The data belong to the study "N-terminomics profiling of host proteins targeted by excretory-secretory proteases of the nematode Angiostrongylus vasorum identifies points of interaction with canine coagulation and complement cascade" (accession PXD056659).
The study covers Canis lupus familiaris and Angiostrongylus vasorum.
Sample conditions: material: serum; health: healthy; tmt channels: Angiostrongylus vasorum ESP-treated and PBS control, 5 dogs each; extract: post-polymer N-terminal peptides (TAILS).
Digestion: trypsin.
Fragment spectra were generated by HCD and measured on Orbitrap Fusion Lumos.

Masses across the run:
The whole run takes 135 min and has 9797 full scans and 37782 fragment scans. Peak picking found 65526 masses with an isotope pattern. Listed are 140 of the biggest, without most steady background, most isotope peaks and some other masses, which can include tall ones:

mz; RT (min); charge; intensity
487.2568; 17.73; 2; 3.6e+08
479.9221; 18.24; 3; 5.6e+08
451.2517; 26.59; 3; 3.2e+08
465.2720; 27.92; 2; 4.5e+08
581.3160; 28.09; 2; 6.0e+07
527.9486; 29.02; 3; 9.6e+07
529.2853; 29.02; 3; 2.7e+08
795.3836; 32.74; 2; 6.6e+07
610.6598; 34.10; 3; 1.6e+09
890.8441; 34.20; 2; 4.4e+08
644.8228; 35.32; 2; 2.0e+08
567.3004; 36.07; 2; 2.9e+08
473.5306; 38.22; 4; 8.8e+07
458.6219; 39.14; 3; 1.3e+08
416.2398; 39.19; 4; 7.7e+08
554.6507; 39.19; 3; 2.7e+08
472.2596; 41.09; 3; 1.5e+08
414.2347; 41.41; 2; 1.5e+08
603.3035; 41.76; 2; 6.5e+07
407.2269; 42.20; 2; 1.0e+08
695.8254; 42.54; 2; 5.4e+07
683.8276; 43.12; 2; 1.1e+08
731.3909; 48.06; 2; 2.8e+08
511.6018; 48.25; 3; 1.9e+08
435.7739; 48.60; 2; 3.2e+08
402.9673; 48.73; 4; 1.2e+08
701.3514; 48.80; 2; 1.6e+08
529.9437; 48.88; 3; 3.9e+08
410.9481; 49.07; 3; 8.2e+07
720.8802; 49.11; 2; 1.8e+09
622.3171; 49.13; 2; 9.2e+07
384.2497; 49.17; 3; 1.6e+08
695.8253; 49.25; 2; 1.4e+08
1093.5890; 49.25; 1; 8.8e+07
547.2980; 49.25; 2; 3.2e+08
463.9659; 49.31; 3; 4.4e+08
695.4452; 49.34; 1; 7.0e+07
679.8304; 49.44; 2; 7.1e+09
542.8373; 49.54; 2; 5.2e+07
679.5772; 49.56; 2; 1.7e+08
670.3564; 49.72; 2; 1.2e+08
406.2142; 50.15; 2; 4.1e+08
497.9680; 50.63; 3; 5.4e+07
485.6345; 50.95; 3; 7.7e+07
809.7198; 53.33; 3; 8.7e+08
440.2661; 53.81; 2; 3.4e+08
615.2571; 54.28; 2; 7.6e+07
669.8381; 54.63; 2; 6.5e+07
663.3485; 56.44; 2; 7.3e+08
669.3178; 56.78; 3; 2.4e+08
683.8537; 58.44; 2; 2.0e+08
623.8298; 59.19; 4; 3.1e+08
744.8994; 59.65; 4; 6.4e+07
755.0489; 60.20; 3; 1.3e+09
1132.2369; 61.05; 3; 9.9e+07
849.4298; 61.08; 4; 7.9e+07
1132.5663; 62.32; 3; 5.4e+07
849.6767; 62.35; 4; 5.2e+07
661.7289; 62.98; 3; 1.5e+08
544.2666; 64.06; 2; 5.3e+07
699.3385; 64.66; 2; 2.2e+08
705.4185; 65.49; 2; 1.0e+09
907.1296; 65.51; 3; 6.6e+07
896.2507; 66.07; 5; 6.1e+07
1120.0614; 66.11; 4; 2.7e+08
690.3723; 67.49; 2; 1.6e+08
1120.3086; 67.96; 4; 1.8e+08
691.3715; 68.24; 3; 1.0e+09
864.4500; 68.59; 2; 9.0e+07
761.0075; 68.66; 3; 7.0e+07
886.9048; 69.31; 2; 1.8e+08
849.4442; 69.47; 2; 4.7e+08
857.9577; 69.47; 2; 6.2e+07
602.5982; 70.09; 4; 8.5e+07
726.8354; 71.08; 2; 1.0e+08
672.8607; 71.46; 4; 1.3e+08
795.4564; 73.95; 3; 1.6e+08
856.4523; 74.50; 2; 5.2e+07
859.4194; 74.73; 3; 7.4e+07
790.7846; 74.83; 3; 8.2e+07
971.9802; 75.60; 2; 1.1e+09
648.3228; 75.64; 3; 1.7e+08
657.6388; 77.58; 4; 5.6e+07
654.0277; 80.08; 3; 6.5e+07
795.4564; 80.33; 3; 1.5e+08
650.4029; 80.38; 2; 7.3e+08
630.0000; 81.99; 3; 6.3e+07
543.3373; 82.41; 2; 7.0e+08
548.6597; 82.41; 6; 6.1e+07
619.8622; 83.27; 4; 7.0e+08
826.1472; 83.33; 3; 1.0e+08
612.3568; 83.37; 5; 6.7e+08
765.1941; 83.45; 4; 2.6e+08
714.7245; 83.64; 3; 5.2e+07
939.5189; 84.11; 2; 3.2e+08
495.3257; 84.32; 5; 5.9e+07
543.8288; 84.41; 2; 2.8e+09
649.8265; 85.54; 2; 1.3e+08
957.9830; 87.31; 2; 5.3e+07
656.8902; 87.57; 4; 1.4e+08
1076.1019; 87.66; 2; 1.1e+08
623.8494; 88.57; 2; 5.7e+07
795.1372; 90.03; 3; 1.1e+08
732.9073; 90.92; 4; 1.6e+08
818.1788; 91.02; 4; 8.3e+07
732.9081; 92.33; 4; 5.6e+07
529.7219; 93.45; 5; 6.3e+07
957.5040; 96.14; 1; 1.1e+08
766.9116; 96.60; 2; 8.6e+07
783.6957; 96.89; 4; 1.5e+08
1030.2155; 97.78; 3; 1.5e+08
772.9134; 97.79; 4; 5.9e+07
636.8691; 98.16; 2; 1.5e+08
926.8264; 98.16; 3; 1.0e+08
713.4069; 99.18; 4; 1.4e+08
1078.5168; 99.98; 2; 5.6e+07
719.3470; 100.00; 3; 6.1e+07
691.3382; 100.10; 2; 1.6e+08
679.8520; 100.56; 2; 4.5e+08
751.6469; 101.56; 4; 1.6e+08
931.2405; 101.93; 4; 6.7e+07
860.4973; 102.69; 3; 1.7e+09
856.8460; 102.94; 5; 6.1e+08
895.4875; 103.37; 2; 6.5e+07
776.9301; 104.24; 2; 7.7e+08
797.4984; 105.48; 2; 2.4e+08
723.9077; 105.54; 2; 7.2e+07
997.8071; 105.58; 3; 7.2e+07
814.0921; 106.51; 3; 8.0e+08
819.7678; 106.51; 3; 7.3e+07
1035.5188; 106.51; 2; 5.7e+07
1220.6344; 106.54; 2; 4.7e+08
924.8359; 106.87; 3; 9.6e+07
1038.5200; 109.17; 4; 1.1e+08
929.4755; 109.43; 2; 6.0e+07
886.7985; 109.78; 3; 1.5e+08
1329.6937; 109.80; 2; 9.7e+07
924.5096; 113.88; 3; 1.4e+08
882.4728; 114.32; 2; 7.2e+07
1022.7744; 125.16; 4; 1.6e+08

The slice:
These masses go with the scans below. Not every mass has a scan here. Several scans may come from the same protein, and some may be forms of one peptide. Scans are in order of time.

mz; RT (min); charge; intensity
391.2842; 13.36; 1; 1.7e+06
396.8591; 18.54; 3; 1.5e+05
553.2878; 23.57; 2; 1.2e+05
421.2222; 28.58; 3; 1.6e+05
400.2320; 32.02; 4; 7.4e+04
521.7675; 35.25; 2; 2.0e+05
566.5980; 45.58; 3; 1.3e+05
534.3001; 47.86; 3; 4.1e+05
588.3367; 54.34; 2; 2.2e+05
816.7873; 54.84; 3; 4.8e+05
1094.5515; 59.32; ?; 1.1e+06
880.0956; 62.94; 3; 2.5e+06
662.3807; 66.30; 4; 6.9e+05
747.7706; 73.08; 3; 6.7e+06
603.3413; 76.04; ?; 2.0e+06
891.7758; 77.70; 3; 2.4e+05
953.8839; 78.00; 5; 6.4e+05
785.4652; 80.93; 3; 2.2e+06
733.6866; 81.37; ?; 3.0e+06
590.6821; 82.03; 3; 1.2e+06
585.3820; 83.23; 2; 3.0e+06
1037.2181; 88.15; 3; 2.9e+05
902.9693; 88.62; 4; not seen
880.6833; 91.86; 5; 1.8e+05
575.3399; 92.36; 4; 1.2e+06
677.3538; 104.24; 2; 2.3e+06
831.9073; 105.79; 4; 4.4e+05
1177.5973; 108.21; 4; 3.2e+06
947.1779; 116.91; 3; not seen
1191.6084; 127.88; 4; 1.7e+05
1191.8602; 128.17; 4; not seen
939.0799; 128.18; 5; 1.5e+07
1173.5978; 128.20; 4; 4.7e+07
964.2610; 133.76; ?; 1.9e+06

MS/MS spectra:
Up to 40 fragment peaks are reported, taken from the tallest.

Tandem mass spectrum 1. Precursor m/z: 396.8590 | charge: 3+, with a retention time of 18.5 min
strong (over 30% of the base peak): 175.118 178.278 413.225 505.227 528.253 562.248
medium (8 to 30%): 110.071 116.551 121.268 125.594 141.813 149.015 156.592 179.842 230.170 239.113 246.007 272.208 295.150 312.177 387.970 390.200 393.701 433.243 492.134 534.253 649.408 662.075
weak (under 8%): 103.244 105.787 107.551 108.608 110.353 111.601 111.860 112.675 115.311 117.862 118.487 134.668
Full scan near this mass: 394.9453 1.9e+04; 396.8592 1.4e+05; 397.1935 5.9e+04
Peak annotations: H immonium (110.071) | y2^2 (156.592) | y1 (175.118) | intact tag (230.170) | int(TH) (239.113) | y2-NH3 (295.150) | y2 (312.177) | b1 (390.200) | y3 (413.225) | b2 (505.227) | y4 (528.253) | a3 (534.253) | b3 (562.248)
Proposed sequence: (tmt)-C(cam)DGVDTHR
Conf.: confident, 99%
Lower-ranked matches: none close

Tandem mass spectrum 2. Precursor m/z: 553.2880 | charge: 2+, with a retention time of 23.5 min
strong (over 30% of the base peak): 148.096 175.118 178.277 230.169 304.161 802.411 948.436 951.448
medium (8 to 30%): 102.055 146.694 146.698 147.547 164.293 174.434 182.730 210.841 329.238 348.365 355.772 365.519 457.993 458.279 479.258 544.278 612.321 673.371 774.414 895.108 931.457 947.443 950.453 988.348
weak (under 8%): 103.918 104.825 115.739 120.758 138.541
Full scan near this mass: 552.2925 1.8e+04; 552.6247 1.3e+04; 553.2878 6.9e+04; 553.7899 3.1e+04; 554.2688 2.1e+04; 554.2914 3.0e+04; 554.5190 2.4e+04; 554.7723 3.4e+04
Peak annotations: E immonium (102.055) | y1 (175.118) | intact tag (230.169) | y2 (304.161) | b1 (329.238) | b2 (458.279) | precursor-H2O^2 (544.278) | b4 (673.371) | a5 (774.414) | b5 (802.411) | b6 (931.457)
Proposed sequence: (tmt)-VETNEER
Conf.: probable, 95%
Lower-ranked matches: none close

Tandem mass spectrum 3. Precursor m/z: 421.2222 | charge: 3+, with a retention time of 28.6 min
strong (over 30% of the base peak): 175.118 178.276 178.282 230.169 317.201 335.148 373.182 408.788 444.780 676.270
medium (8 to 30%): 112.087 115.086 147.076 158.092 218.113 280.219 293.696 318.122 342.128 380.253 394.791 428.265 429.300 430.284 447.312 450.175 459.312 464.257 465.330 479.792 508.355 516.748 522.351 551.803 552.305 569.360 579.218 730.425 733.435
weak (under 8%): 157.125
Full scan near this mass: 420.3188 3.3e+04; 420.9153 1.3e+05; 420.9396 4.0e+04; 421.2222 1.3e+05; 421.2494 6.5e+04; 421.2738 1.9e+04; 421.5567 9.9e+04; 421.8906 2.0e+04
Peak annotations: R-NH3 immonium (112.087) | y1-NH3 (158.092) | y1 (175.118) | intact tag (230.169) | b3^2 (293.696) | b1 (317.201) | y2-NH3 (318.122) | y2 (335.148) | int(PED) (342.128) | b2 (430.284) | y3 (450.175) | b6^2 (464.257) | b3-NH3 (569.360) | y4 (579.218) | y5 (676.270)
Proposed sequence: (tmt)-SLRPEDC(cam)R
Conf.: confident, 99%
Lower-ranked matches: none close

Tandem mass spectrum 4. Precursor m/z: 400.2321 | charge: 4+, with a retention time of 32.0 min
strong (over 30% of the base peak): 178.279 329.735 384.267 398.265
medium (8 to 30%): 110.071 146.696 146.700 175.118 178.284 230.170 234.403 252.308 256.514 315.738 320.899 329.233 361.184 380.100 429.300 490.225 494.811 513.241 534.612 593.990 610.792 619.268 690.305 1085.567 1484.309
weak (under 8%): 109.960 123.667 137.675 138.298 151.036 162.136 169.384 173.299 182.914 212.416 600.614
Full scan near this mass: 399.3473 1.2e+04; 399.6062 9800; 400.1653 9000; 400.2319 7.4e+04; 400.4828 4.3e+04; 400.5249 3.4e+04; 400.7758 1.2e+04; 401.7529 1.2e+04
Peak annotations: H immonium (110.071) | y1 (175.118) | intact tag (230.170) | b2^2 (329.735) | y3 (361.184) | b3^2 (398.265) | y4 (490.225) | y5 (619.268) | y6 (690.305)
Proposed sequence: (tmt)-AK(tmt)HIAEEADR
Conf.: confident, 99%
Lower-ranked matches: none close

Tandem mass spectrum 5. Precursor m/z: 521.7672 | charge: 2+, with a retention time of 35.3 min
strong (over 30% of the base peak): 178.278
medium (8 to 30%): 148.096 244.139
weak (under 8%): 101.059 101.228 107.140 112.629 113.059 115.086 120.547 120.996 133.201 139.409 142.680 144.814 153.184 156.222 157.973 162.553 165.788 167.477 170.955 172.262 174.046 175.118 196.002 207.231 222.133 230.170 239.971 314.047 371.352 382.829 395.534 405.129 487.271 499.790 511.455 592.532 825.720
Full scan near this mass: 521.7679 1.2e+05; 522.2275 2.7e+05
Peak annotations: -
Proposed sequence: no peptide assigned

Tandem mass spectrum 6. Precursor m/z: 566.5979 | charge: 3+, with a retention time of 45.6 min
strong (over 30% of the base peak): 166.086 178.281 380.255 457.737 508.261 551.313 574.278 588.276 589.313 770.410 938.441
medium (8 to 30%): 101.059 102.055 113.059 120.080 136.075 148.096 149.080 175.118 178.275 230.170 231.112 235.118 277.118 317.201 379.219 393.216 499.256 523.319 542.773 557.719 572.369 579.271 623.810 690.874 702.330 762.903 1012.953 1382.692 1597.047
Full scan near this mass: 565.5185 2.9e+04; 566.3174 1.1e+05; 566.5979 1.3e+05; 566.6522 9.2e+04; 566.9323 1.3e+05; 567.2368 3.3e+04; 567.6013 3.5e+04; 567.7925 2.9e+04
Peak annotations: E immonium (102.055) | F immonium (120.080) | y1 (166.086) | intact tag (230.170) | y2-H2O (277.118) | b1 (317.201) | b5^2 (393.216) | b6^2 (457.737) | b7-H2O^2 (499.256) | b7^2 (508.261) | a3 (523.319) | b3 (551.313) | b8-H2O^2 (579.271) | b8^2 (588.276) | b10^2 (702.330)
Proposed sequence: (tmt)-SPHPHETC(cam)VEEF
Conf.: confident, 99%
Lower-ranked matches: none close

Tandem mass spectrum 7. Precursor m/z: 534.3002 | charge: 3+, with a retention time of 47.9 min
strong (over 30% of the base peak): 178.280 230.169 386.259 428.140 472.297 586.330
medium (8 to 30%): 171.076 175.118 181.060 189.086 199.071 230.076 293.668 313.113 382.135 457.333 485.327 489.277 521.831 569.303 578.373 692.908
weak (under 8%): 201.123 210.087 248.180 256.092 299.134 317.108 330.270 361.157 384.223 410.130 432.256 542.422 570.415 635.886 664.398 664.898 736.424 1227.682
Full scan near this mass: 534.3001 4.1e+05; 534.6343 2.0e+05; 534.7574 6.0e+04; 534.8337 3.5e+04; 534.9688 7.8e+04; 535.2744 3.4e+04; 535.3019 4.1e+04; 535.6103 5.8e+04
Peak annotations: y1 (175.118) | a2 (189.086) | b2-H2O (199.071) | int(SL) (201.123) | int(GGD) (230.076) | intact tag (230.169) | b3-H2O (256.092) | y6^2 (293.668) | int(PGGS) (299.134) | b4-H2O (313.113) | int(SGGD) (317.108) | b5-H2O (428.140) | y4 (432.256) | int(VK(tmt)) (457.333) | y7^2 (472.297) | y5 (489.277) | y8^2 (521.831) | y6-NH3 (569.303) | int(LVK(tmt)) (570.415) | y9^2 (578.373) | y6 (586.330) | y10^2 (635.886) | y11^2 (664.398) | y11^2+i (664.898) | y12^2 (692.908) | y13^2 (736.424)
Proposed sequence: (ac)-SSGGDLVK(tmt)PGGSLR
Conf.: confident, 99%
Lower-ranked matches: none close

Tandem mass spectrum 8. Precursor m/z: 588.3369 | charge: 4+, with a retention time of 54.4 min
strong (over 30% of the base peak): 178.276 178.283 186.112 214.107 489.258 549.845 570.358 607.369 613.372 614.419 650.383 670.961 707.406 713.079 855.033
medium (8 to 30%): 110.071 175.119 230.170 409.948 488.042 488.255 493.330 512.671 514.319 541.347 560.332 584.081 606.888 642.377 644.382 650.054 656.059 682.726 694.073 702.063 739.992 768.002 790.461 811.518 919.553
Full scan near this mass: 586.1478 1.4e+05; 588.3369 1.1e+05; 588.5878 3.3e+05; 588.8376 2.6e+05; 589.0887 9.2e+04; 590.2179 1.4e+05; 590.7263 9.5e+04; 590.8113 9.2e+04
Peak annotations: -
Proposed sequence: unassigned

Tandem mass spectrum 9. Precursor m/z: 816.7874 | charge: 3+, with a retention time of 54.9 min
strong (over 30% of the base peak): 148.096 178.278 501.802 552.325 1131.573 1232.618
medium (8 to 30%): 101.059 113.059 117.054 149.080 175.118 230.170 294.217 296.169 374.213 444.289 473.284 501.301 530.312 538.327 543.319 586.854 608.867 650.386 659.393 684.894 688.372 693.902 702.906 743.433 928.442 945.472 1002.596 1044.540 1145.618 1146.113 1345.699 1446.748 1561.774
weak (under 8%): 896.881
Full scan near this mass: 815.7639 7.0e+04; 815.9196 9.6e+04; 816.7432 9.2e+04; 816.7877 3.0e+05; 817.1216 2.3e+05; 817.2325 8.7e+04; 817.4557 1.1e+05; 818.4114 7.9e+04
Peak annotations: y1 (175.118) | intact tag (230.170) | b1^2 (294.217) | y3 (374.213) | b4^2 (444.289) | y4 (473.284) | b5^2 (501.802) | b6-H2O^2 (543.319) | b6^2 (552.325) | b7^2 (608.867) | b8-H2O^2 (650.386) | b8^2 (659.393) | y6 (688.372) | b9-H2O^2 (693.902) | b9^2 (702.906) | b10-H2O^2 (743.433) | y8-NH3 (928.442) | y8 (945.472) | b5 (1002.596) | y9 (1044.540) | y10 (1131.573) | y11 (1232.618) | y12 (1345.699) | y13 (1446.748) | y14 (1561.774)
Proposed sequence: (tmt)-K(tmt)TAQDTLTSVQESQVAQR
Conf.: confident, 99%
Lower-ranked matches: none close

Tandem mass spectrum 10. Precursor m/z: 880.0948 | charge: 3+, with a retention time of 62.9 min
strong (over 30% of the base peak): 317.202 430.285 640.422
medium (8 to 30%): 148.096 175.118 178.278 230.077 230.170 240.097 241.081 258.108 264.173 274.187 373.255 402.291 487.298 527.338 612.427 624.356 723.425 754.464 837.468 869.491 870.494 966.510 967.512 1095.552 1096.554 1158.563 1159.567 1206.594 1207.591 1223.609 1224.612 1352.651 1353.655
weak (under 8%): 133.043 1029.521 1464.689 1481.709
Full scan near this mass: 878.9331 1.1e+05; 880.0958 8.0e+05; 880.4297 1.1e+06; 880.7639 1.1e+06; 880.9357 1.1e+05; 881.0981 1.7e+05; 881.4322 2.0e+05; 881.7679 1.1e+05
Peak annotations: C(cam) immonium (133.043) | y1 (175.118) | int(ND) (230.077) | intact tag (230.170) | int(EQ-H2O) (240.097) | int(EQ) (258.108) | y2 (274.187) | b1 (317.202) | y3 (373.255) | a2 (402.291) | b2 (430.285) | y4 (487.298) | b3 (527.338) | a4 (612.427) | y5 (624.356) | b4 (640.422) | y6 (723.425) | b5 (754.464) | y7 (837.468) | b6 (869.491) | b6+i (870.494) | y8 (966.510) | y8+i (967.512) | b7 (1029.521) | y9 (1095.552) | y9+i (1096.554) | b8 (1158.563) | b8+i (1159.567) | y10-NH3 (1206.594) | y10-NH3+i (1207.591) | y10 (1223.609) | y10+i (1224.612) | y11 (1352.651)
Proposed sequence: (tmt)-SLPINDC(cam)EQEQEENVHNVVR
Conf.: confident, 99%
Lower-ranked matches: none close

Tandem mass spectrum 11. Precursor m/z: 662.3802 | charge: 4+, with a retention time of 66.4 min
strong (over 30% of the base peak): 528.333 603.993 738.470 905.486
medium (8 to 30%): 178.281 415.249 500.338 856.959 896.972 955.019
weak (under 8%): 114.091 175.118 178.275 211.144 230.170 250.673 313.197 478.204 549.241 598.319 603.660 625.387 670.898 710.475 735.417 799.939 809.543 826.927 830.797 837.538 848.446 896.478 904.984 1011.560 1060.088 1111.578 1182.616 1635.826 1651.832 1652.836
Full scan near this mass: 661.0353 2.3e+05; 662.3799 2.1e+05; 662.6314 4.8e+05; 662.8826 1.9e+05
Peak annotations: y1 (175.118) | int(IP) (211.144) | intact tag (230.170) | b2 (415.249) | a3 (500.338) | b3 (528.333) | y10^3 (603.993) | b4 (625.387) | y6^2 (670.898) | a5 (710.475) | y7^2 (735.417) | b5 (738.470) | y8^2 (799.939) | a6 (809.543) | b6 (837.538) | y9-NH3^2 (848.446) | y9^2 (856.959) | y10-H2O^2 (896.478) | y10-NH3^2 (896.972) | y10^2 (905.486) | y11^2 (955.019) | y12^2 (1011.560) | y13^2 (1060.088)
Proposed sequence: (tmt)-ANIPLVPNEEC(cam)QK(tmt)K(tmt)YR
Conf.: confident, 99%
Lower-ranked matches: none close

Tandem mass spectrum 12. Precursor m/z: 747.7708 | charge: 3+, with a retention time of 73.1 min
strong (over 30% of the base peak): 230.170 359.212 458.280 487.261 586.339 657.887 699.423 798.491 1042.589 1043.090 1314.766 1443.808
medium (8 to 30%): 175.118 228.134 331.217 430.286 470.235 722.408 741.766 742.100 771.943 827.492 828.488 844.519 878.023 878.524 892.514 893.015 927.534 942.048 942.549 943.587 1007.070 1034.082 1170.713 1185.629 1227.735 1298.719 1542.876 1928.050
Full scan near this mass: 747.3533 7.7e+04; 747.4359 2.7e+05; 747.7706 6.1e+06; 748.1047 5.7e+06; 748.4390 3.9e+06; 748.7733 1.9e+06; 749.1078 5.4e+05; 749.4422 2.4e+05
Peak annotations: y1 (175.118) | intact tag (230.170) | a1 (331.217) | b1 (359.212) | b8^2 (657.887) | precursor-H2O^3 (741.766) | precursor-NH3^3 (742.100) | b13^2 (892.514) | b13^2+i (893.015) | y9 (927.534) | y16^2 (942.048) | y16^2+i (942.549) | b16^2 (1034.082) | b8 (1314.766) | b10 (1542.876)
Proposed sequence: (tmt)-EGEK(tmt)AVLENNLGAAVLR
Conf.: likely, 65%
Lower-ranked matches: none close

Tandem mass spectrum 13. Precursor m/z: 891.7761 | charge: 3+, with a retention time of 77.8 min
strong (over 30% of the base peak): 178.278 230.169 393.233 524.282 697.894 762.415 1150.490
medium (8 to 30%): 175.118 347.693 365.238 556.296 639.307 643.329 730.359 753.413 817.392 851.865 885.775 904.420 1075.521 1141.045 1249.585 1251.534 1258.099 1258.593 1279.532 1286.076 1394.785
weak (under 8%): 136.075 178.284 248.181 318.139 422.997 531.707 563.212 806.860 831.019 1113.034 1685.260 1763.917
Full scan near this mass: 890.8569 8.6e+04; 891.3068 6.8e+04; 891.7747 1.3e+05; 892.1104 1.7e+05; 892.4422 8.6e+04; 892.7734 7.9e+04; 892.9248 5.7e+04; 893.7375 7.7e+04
Peak annotations: Y immonium (136.075) | y1 (175.118) | intact tag (230.169) | a1 (365.238) | b1 (393.233) | y4 (524.282) | b2 (556.296) | y5 (639.307) | b3 (643.329) | y10^2 (697.894) | b4 (730.359) | y11-H2O^2 (753.413) | y11^2 (762.415) | b5 (817.392) | precursor-H2O^3 (885.775) | b6 (904.420) | b15^2 (1075.521) | y18^2 (1141.045) | b8 (1150.490) | a9 (1251.534) | b9 (1279.532) | y10 (1394.785)
Proposed sequence: (tmt)-YYSSSSMDEPTSLK(tmt)DYVSR
Conf.: confident, 99%
Lower-ranked matches: none close

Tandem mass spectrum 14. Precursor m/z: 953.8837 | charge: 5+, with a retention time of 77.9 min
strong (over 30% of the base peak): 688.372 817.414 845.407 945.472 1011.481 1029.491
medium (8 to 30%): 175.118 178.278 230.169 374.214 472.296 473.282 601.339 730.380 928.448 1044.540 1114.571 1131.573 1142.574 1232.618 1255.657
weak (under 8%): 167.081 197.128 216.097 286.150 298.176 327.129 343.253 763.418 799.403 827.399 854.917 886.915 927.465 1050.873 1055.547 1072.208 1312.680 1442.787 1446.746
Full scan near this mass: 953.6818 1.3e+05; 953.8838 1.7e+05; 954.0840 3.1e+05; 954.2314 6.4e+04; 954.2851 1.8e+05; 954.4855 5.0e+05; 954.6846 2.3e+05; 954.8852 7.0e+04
Peak annotations: y1 (175.118) | int(SQ) (216.097) | intact tag (230.169) | y2-NH3 (286.150) | int(PSL) (298.176) | y3 (374.214) | y4 (473.282) | y5 (601.339) | y6 (688.372) | y7-H2O (799.403) | y7 (817.414) | y8-H2O (927.465) | y8-NH3 (928.448) | y8 (945.472) | y9 (1044.540) | y10 (1131.573) | y11 (1232.618) | y21-H2O^2 (1255.657) | y13 (1446.746)
Proposed sequence: (tmt)-ALEEEDPSLLGLMQ(deam)GYMQHATK(tmt)TAQDTLTSVQESQVAQR with an M+2 precursor
Conf.: unlikely, 30%
Lower-ranked matches: (tmt)-ALEEEDPSLLGLMQGYMQ(deam)HATK(tmt)TAQDTLTSVQESQVAQR with an M+2 precursor - unlikely, 25%; (tmt)-ALEEEDPSLLGLMQGYMQHATK(tmt)TAQ(deam)DTLTSVQESQVAQR with an M+2 precursor - unlikely, 25%; (tmt)-ALEEEDPSLLGLMQGYMQHATK(tmt)TAQDTLTSVQESQVAQR with an M+3 precursor - unlikely, 10%

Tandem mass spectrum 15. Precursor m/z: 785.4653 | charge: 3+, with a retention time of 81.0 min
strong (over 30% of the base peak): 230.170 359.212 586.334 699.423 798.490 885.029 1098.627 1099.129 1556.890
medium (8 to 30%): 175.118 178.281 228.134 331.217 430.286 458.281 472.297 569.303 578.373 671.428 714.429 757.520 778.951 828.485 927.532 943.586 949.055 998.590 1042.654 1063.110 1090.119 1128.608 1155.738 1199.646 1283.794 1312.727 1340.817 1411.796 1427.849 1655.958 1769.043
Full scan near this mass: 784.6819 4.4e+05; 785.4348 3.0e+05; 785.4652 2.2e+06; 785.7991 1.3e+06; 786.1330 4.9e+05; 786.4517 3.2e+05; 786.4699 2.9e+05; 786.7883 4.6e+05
Peak annotations: y1 (175.118) | intact tag (230.170) | b2 (472.297) | b9^2 (714.429) | b11^2 (828.485) | b12^2 (885.029) | y9 (927.532) | b14^2 (949.055) | b5-NH3 (998.590) | b9 (1427.849) | b11 (1655.958) | b12 (1769.043)
Proposed sequence: (tmt)-LEGEK(tmt)AVLENNLGAAVLR
Conf.: unlikely, 35%
Lower-ranked matches: none close

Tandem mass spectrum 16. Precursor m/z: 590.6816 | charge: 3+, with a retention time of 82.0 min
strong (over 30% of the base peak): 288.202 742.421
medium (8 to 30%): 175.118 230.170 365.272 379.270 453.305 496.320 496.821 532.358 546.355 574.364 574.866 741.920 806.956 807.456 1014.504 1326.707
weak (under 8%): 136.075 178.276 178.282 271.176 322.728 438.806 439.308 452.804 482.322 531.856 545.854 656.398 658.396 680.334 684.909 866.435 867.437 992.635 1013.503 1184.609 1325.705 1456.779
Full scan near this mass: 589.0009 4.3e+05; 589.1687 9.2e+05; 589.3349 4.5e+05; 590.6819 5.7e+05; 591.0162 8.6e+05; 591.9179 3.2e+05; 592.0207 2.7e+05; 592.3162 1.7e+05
Peak annotations: Y immonium (136.075) | y1 (175.118) | intact tag (230.170) | y2-NH3 (271.176) | y2 (288.202) | b2^2 (322.728) | b3^2 (379.270) | b4^2 (452.804) | b5^2 (496.320) | b6^2 (545.854) | b7^2 (574.364) | b7^2+i (574.866) | y6 (680.334) | b10^2 (741.920) | y8 (866.435) | y9 (1013.503)
Proposed sequence: (tmt)-K(tmt)GIFSVGYGDLR
Conf.: confident, 99%
Lower-ranked matches: none close

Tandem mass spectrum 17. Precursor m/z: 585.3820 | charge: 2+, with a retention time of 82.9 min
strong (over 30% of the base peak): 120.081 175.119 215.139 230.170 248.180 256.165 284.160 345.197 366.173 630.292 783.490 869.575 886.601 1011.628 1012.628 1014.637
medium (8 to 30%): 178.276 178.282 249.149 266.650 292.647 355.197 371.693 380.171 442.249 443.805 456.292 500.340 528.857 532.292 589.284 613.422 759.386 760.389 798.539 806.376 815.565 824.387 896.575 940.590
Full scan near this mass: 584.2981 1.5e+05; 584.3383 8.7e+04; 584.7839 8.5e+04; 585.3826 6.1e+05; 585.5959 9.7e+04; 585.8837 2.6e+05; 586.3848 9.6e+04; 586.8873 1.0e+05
Peak annotations: y1 (175.119) | intact tag (230.170) | a3 (256.165) | b3 (284.160) | b4 (355.197) | y6^2 (443.805) | int(AAK(tmt)) (500.340) | y8^2 (528.857) | int(IAAK(tmt)) (613.422) | b6 (783.490) | y5-NH3 (798.539) | y5 (815.565) | y6-NH3 (869.575) | y6 (886.601) | b7 (896.575)
Proposed sequence: (ac)-AGIAAK(tmt)LVR
Conf.: confident, 99%
Lower-ranked matches: none close

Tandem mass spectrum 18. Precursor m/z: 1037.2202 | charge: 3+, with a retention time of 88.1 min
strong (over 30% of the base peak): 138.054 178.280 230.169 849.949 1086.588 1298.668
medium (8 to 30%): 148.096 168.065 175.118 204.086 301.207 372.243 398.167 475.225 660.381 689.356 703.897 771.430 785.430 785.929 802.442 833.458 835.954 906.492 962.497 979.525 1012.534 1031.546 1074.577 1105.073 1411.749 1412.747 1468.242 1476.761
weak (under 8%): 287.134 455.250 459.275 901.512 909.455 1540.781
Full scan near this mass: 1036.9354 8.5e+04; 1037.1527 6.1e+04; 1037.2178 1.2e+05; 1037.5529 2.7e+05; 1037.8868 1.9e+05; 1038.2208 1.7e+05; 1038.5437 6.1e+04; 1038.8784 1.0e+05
Peak annotations: y1 (175.118) | intact tag (230.169) | y2-NH3 (287.134) | b1 (301.207) | b2 (372.243) | int(PDGQ) (398.167) | b3 (459.275) | y4 (475.225) | b9^2 (660.381) | y6 (689.356) | b10^2 (703.897) | b11^2 (785.430) | b11^2+i (785.929) | y7 (802.442) | b7 (833.458) | b12^2 (849.949) | y8 (901.512) | b13^2 (906.492) | b8 (962.497) | b15^2 (1012.534) | precursor-NH3^3 (1031.546) | y17^2 (1074.577) | y10 (1086.588) | b17^2 (1105.073) | y12 (1298.668) | y13 (1411.749) | y13+i (1412.747) | y14 (1540.781)
Proposed sequence: (tmt)-AASSSSLEK(tmt)SYELPDGQVITIGNER
Conf.: confident, 99%
Lower-ranked matches: none close

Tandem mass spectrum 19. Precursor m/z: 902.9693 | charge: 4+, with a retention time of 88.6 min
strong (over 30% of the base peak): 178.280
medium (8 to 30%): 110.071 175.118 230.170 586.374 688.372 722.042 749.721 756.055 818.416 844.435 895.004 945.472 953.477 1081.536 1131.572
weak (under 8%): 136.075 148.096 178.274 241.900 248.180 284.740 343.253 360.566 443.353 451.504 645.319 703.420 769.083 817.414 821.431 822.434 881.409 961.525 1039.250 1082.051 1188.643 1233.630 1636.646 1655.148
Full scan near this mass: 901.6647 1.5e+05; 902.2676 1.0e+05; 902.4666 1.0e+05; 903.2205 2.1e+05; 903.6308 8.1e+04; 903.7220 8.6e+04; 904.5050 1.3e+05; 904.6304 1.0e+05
Compared with scan 9, this peptide measures about 1160.51 Da heavier. Shared peaks include scan 9's y1, y6, y8 and y10. Shifted by that mass, divided by the ion's charge: scan 9's b5^2 to 1082.051 (b15^2 here).
Peak annotations: H immonium (110.071) | Y immonium (136.075) | y1 (175.118) | intact tag (230.170) | b1 (343.253) | b9^2 (645.319) | y6 (688.372) | y7 (817.414) | b5 (822.434) | y8 (945.472) | b6 (953.477) | b7 (1081.536) | b15^2 (1082.051) | y10 (1131.572)
Proposed sequence: (tmt)-LMQGYMQHATK(tmt)TAQDTLTSVQESQVAQR
Conf.: probable, 90%
Lower-ranked matches: none close

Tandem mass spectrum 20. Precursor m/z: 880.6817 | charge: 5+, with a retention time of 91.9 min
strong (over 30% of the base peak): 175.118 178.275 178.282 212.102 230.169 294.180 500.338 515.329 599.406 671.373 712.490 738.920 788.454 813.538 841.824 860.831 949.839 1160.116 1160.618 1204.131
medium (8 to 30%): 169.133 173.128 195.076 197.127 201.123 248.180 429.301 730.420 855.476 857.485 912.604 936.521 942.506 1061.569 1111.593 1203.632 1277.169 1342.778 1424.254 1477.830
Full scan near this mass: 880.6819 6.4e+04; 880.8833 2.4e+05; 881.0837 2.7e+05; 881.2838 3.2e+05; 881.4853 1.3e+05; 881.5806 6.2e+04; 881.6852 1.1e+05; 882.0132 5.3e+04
Peak annotations: int(PV-CO) (169.133) | int(TV-CO) (173.128) | y1 (175.118) | int(PV) (197.127) | int(TV) (201.123) | int(NP) (212.102) | intact tag (230.169) | int(PPV) (294.180) | b2 (429.301) | b3 (500.338) | y5 (515.329) | b4 (599.406) | b5 (712.490) | y11^2 (738.920) | y12^2 (788.454) | b6 (813.538) | b7 (912.604) | y18^2 (1111.593) | y19^2 (1160.116) | y19^2+i (1160.618) | y20^2 (1203.632) | y20^2+i (1204.131) | y21^2 (1277.169) | b11 (1342.778)
Proposed sequence: AK(tmt)AVITVTQSNPNPPVFSPTSYTGHVFENK(tmt)VDAGIVR
Conf.: probable, 90%
Lower-ranked matches: none close

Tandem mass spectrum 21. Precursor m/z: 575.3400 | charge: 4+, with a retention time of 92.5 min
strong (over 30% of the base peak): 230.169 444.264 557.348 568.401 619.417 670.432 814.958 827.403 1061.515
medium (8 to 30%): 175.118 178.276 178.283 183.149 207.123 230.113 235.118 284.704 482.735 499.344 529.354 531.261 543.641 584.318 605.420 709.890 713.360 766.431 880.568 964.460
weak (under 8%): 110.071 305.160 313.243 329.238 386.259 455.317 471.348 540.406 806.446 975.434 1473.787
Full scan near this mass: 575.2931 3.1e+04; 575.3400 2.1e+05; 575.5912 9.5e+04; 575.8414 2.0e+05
Peak annotations: H immonium (110.071) | y1 (175.118) | int(PH-CO) (207.123) | intact tag (230.169) | int(PH) (235.118) | y2-NH3 (305.160) | b1 (329.238) | b2 (444.264) | int(K(tmt)P) (455.317) | int(LK(tmt)) (471.348) | y7^2 (482.735) | a3 (529.354) | y8^2 (531.261) | y11^3 (543.641) | b3 (557.348) | int(PLK(tmt)) (568.401) | y4 (584.318) | b7^2 (619.417) | b4 (670.432) | y9^2 (709.890) | y5 (713.360) | y10^2 (766.431) | y11-NH3^2 (806.446) | y11^2 (814.958) | y6 (827.403) | b6 (880.568) | y7 (964.460) | y8 (1061.515)
Proposed sequence: (tmt)-VDLLPLK(tmt)PHNEYVFR
Conf.: confident, 99%
Lower-ranked matches: none close

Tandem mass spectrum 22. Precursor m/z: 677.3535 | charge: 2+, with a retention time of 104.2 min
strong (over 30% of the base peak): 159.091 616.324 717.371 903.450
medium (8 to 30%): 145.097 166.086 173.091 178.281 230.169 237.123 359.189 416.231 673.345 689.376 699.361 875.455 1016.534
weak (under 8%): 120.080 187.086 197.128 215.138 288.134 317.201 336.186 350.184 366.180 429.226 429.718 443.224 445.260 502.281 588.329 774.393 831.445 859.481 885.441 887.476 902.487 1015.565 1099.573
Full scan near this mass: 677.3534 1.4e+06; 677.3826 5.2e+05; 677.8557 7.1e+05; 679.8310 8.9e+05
Peak annotations: F immonium (120.080) | int(TA-CO) (145.097) | W immonium (159.091) | y1 (166.086) | int(TA) (173.091) | int(LT-H2O) (197.128) | int(LT) (215.138) | intact tag (230.169) | y2 (237.123) | int(TW) (288.134) | b1 (317.201) | b2 (445.260) | b3 (502.281) | a4 (588.329) | b4 (616.324) | a5 (689.376) | b5-H2O (699.361) | b5 (717.371) | a6 (875.455) | b6-H2O (885.441) | b6 (903.450) | b7 (1016.534) | b8-H2O (1099.573)
Proposed sequence: (tmt)-SQGNTWLTAF
Conf.: confident, 99%
Lower-ranked matches: none close

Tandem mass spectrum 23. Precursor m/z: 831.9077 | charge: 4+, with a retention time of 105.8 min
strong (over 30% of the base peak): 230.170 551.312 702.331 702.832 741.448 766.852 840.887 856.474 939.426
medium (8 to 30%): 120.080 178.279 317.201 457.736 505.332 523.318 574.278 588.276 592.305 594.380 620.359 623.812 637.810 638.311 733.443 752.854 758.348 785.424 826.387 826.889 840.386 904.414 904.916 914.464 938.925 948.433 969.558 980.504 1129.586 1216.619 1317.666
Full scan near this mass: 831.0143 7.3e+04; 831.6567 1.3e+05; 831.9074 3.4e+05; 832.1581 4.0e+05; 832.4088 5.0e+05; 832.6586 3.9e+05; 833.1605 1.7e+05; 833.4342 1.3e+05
Compared with scan 6, the neutral mass is about 1626.83 Da heavier. The peaks in common include that scan's b1, b3, b6^2, b8^2 and b10^2.
Peak annotations: F immonium (120.080) | intact tag (230.170) | b1 (317.201) | b6^2 (457.736) | int(FK(tmt)) (505.332) | a3 (523.318) | b3 (551.312) | b8^2 (588.276) | y3 (594.380) | int(DFK(tmt)) (620.359) | b9^2 (637.810) | b9^2+i (638.311) | b10^2 (702.331) | b10^2+i (702.832) | int(LDFK(tmt)) (733.443) | y4 (741.448) | y23^4 (752.854) | b11^2 (766.852) | b5 (785.424) | b12^2 (840.386) | b12^2+i (840.887) | y5 (856.474) | b13^2 (904.414) | b13^2+i (904.916) | b6 (914.464) | b14-H2O^2 (938.925) | b14-NH3^2 (939.426) | y6 (969.558) | y7 (1129.586) | y8 (1216.619) | y9 (1317.666)
Proposed sequence: (tmt)-SPHPHETC(cam)VEEFQSLTSC(cam)LDFK(tmt)AF
Conf.: confident, 99%
Lower-ranked matches: none close

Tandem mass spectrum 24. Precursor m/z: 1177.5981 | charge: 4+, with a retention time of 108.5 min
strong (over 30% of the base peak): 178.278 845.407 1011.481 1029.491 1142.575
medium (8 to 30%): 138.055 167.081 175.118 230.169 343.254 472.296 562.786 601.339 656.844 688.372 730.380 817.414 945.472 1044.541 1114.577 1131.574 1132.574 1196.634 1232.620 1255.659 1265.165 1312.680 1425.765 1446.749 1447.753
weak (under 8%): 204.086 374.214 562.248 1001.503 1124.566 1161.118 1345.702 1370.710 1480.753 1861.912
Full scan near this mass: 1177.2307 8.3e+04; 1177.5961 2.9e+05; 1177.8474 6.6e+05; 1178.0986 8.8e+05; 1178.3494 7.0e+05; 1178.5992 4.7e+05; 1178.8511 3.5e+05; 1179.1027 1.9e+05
Against scan 19, this peptide measures about 1098.52 Da heavier. Shared peaks include that scan's b1, y1, y6, y7, y8 and y10.
Peak annotations: y1 (175.118) | intact tag (230.169) | b1 (343.254) | y3 (374.214) | b2 (472.296) | b3 (601.339) | y6 (688.372) | b4 (730.380) | y7 (817.414) | b5 (845.407) | y8 (945.472) | a7 (1001.503) | b7-H2O (1011.481) | b7 (1029.491) | y9 (1044.541) | a8 (1114.577) | b8-H2O (1124.566) | y10 (1131.574) | y28^3 (1132.574) | b8 (1142.575) | y11 (1232.620) | b9 (1255.659) | b10 (1312.680) | y12 (1345.702) | b11 (1425.765) | y13 (1446.749) | y13+i (1447.753) | y17 (1861.912)
Proposed sequence: (tmt)-LEEEDPSLLGLMQGYM(ox)QHATK(tmt)TAQDTLTSVQESQVAQR
Conf.: likely, 65%
Lower-ranked matches: (tmt)-LEEEDPSLLGLM(ox)QGYMQHATK(tmt)TAQDTLTSVQESQVAQR - unlikely, 35%

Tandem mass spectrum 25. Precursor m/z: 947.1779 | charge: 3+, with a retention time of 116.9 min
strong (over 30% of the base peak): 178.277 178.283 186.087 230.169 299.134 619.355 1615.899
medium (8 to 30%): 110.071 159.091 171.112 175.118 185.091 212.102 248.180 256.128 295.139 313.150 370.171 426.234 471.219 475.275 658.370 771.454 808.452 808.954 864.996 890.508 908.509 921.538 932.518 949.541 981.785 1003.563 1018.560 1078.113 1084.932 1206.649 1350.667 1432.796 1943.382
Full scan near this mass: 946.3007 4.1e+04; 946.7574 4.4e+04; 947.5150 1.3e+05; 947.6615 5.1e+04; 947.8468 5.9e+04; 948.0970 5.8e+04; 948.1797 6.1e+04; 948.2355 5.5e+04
Peak annotations: y1 (175.118) | b2 (185.091) | intact tag (230.169) | int(TNP-H2O) (295.139) | b3 (299.134) | int(TNP) (313.150) | b4 (370.171) | int(PSQL) (426.234) | b5 (471.219) | y6^2 (475.275) | y12^2 (808.452) | y12^2+i (808.954) | y13^2 (864.996) | y14^2 (921.538) | y6-NH3 (932.518) | y6 (949.541) | y12 (1615.899)
Proposed sequence: (ac)-AANATTNPSQLLPLELVDK(tmt)C(cam)IGSR
Conf.: probable, 90%
Lower-ranked matches: none close

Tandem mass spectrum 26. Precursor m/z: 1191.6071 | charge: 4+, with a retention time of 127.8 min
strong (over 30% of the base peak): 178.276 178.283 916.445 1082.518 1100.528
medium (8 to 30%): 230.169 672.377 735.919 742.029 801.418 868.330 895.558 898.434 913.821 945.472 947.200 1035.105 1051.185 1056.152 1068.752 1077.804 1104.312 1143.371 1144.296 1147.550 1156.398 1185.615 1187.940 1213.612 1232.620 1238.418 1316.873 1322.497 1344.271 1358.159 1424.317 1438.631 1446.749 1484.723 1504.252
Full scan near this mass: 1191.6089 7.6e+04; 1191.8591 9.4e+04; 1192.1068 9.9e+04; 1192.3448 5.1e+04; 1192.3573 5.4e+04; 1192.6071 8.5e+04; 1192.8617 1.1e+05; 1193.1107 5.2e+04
Peak annotations: intact tag (230.169) | b4 (672.377) | b5 (801.418) | b6-H2O (898.434) | b6 (916.445) | y8 (945.472) | b8-H2O (1082.518) | b8 (1100.528) | a9 (1185.615) | b9 (1213.612) | y11 (1232.620) | y13 (1446.749) | y25^2 (1504.252)
Proposed sequence: (tmt)-ALEEEDPSLLGLMQGYMQHATK(tmt)TAQDTLTSVQESQVAQR with an M+1 precursor
Conf.: possible, 60%
Lower-ranked matches: none close

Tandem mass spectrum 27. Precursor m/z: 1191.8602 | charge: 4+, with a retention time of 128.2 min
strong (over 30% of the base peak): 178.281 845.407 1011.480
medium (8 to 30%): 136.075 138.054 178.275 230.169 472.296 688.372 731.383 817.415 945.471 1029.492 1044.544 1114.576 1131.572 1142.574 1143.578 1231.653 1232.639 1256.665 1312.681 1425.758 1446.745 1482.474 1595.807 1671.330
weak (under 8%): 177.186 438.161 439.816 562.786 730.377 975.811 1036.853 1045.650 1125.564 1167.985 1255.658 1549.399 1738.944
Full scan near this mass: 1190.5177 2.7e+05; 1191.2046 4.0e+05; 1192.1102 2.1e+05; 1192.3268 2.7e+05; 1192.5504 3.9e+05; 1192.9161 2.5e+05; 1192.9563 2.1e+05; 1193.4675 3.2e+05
Peak annotations: Y immonium (136.075) | intact tag (230.169) | y6 (688.372) | y7 (817.415) | y15^2 (845.407) | y8 (945.471) | y9 (1044.544) | y10 (1131.572) | y11 (1232.639) | y21-H2O^2 (1255.658) | y13 (1446.745)
Proposed sequence: (tmt)-ALEEEDPSLLGLMQGYMQHATK(tmt)TAQDTLTSVQESQVAQR with an M+2 precursor
Conf.: possible, 60%
Lower-ranked matches: none close

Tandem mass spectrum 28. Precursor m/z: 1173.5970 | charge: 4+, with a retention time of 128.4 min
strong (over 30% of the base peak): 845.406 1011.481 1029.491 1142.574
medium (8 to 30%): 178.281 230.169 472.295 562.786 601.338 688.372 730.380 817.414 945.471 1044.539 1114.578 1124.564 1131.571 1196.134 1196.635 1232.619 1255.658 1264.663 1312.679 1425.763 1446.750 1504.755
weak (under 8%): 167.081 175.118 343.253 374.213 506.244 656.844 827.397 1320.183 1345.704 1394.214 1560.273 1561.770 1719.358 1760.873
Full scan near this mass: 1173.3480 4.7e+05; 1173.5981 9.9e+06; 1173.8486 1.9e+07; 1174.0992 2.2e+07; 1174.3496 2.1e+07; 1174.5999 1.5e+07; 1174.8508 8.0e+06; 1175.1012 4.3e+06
Relative to scan 19, this peptide measures about 1082.51 Da heavier. Shared peaks include scan 19's b1, y1, y6, y7, y8 and y10.
Peak annotations: y1 (175.118) | intact tag (230.169) | b1 (343.253) | y3 (374.213) | b2 (472.295) | b3 (601.338) | y6 (688.372) | b4 (730.380) | y7 (817.414) | b5-H2O (827.397) | b5 (845.406) | y8 (945.471) | b7-H2O (1011.481) | b7 (1029.491) | y9 (1044.539) | a8 (1114.578) | b8-H2O (1124.564) | y10 (1131.571) | b8 (1142.574) | y20^2 (1196.134) | y20^2+i (1196.635) | y11 (1232.619) | b9 (1255.658) | y21^2 (1264.663) | b10 (1312.679) | y22-NH3^2 (1320.183) | y12 (1345.704) | y23^2 (1394.214) | b11 (1425.763) | y13 (1446.750) | y14 (1561.770) | y16 (1760.873)
Proposed sequence: (tmt)-LEEEDPSLLGLMQGYMQHATK(tmt)TAQDTLTSVQESQVAQR
Conf.: confident, 99%
Lower-ranked matches: none close

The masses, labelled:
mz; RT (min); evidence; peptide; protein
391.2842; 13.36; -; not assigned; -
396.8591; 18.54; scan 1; (tmt)-C(cam)DGVDTHR; Pregnancy zone protein-like (A0A8P0NTM6)
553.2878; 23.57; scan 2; (tmt)-VETNEER; Vitellogenin domain-containing protein (A0A0K0CZE1)
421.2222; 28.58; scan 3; (tmt)-SLRPEDC(cam)R; KLKB1
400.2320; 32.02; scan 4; (tmt)-AK(tmt)HIAEEADR; TPM4
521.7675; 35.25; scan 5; not assigned; -
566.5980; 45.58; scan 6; (tmt)-SPHPHETC(cam)VEEF; APOM
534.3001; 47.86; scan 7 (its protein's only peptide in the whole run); (ac)-SSGGDLVK(tmt)PGGSLR; Ig-like domain-containing protein (A0A8P0T277) (rests on one peptide)
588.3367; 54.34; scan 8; not assigned; -
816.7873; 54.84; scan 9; (tmt)-K(tmt)TAQDTLTSVQESQVAQR; APOC3
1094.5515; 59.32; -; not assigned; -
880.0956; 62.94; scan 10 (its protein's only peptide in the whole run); (tmt)-SLPINDC(cam)EQEQEENVHNVVR; APOF (rests on one peptide)
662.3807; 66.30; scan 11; (tmt)-ANIPLVPNEEC(cam)QK(tmt)K(tmt)YR; KLKB1
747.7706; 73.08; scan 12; (tmt)-EGEK(tmt)AVLENNLGAAVLR (uncertain); MAT2B, if the peptide is right
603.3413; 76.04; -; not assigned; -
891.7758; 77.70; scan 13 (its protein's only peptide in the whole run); (tmt)-YYSSSSMDEPTSLK(tmt)DYVSR; Heat shock protein 90 (A0A0R3PVJ8) (rests on one peptide)
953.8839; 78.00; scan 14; (tmt)-ALEEEDPSLLGLMQ(deam)GYMQHATK(tmt)TAQDTLTSVQESQVAQR with an M+2 precursor (uncertain); APOC3
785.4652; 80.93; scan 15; (tmt)-LEGEK(tmt)AVLENNLGAAVLR (only a guess); MAT2B, if the peptide is right
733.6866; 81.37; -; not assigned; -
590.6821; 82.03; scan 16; (tmt)-K(tmt)GIFSVGYGDLR; Pregnancy zone protein-like (A0A8P0NTM6)
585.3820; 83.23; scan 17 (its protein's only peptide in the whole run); (ac)-AGIAAK(tmt)LVR; CAPN2 (rests on one peptide)
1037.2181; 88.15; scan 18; (tmt)-AASSSSLEK(tmt)SYELPDGQVITIGNER; ACTB
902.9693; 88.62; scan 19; (tmt)-LMQGYMQHATK(tmt)TAQDTLTSVQESQVAQR; APOC3
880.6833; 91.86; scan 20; AK(tmt)AVITVTQSNPNPPVFSPTSYTGHVFENK(tmt)VDAGIVR; hydroxyisourate hydrolase (A0A8C0MZB2)
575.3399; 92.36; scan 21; (tmt)-VDLLPLK(tmt)PHNEYVFR; Vitellogenin domain-containing protein (A0A0K0CZE1)
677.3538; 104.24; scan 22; (tmt)-SQGNTWLTAF; Pregnancy zone protein-like (A0A8P0NTM6)
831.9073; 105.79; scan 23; (tmt)-SPHPHETC(cam)VEEFQSLTSC(cam)LDFK(tmt)AF; APOM
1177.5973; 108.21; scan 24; (tmt)-LEEEDPSLLGLMQGYM(ox)QHATK(tmt)TAQDTLTSVQESQVAQR (site uncertain); APOC3
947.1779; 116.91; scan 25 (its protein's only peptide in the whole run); (ac)-AANATTNPSQLLPLELVDK(tmt)C(cam)IGSR; LSM5 (rests on one peptide)
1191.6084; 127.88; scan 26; (tmt)-ALEEEDPSLLGLMQGYMQHATK(tmt)TAQDTLTSVQESQVAQR with an M+1 precursor (uncertain); APOC3, if the peptide is right
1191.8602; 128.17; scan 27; (tmt)-ALEEEDPSLLGLMQGYMQHATK(tmt)TAQDTLTSVQESQVAQR with an M+2 precursor (uncertain); APOC3, if the peptide is right
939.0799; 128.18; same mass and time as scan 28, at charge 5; (tmt)-LEEEDPSLLGLMQGYMQHATK(tmt)TAQDTLTSVQESQVAQR; APOC3
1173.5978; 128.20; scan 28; (tmt)-LEEEDPSLLGLMQGYMQHATK(tmt)TAQDTLTSVQESQVAQR; APOC3
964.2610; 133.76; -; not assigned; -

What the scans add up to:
- Scans 1, 16 and 22: 3 peptides of Pregnancy zone protein-like (LOC611458, A0A8P0NTM6, Canis lupus). These scans cover residues 622-633, 1038-1047 and 1354-1361 of its 1478 residues.
- Scans 2 and 21: 2 peptides of Vitellogenin domain-containing protein (A0A0K0CZE1, Angiostrongylus cantonensis). These scans cover residues 18-32 and 1492-1498 of its 1605 residues.
- Scans 3 and 11: 2 peptides of Plasma kallikrein (KLKB1, A0A8C0NP43, Canis lupus). These scans cover residues 783-790 and 988-1003 of its 1085 residues.
- Scans 6 and 23: 2 peptides of Apolipoprotein M (APOM, A0A8C0MAQ8, Canis lupus). These scans cover residues 150-173 of its 188 residues.
- Scans 9, 14, 19, 24 and 28: 4 peptides of Apolipoprotein C-III (APOC3, P12279, Canis lupus). These scans cover residues 20-58 of its 100 residues. Scans 26 and 27 may belong here too.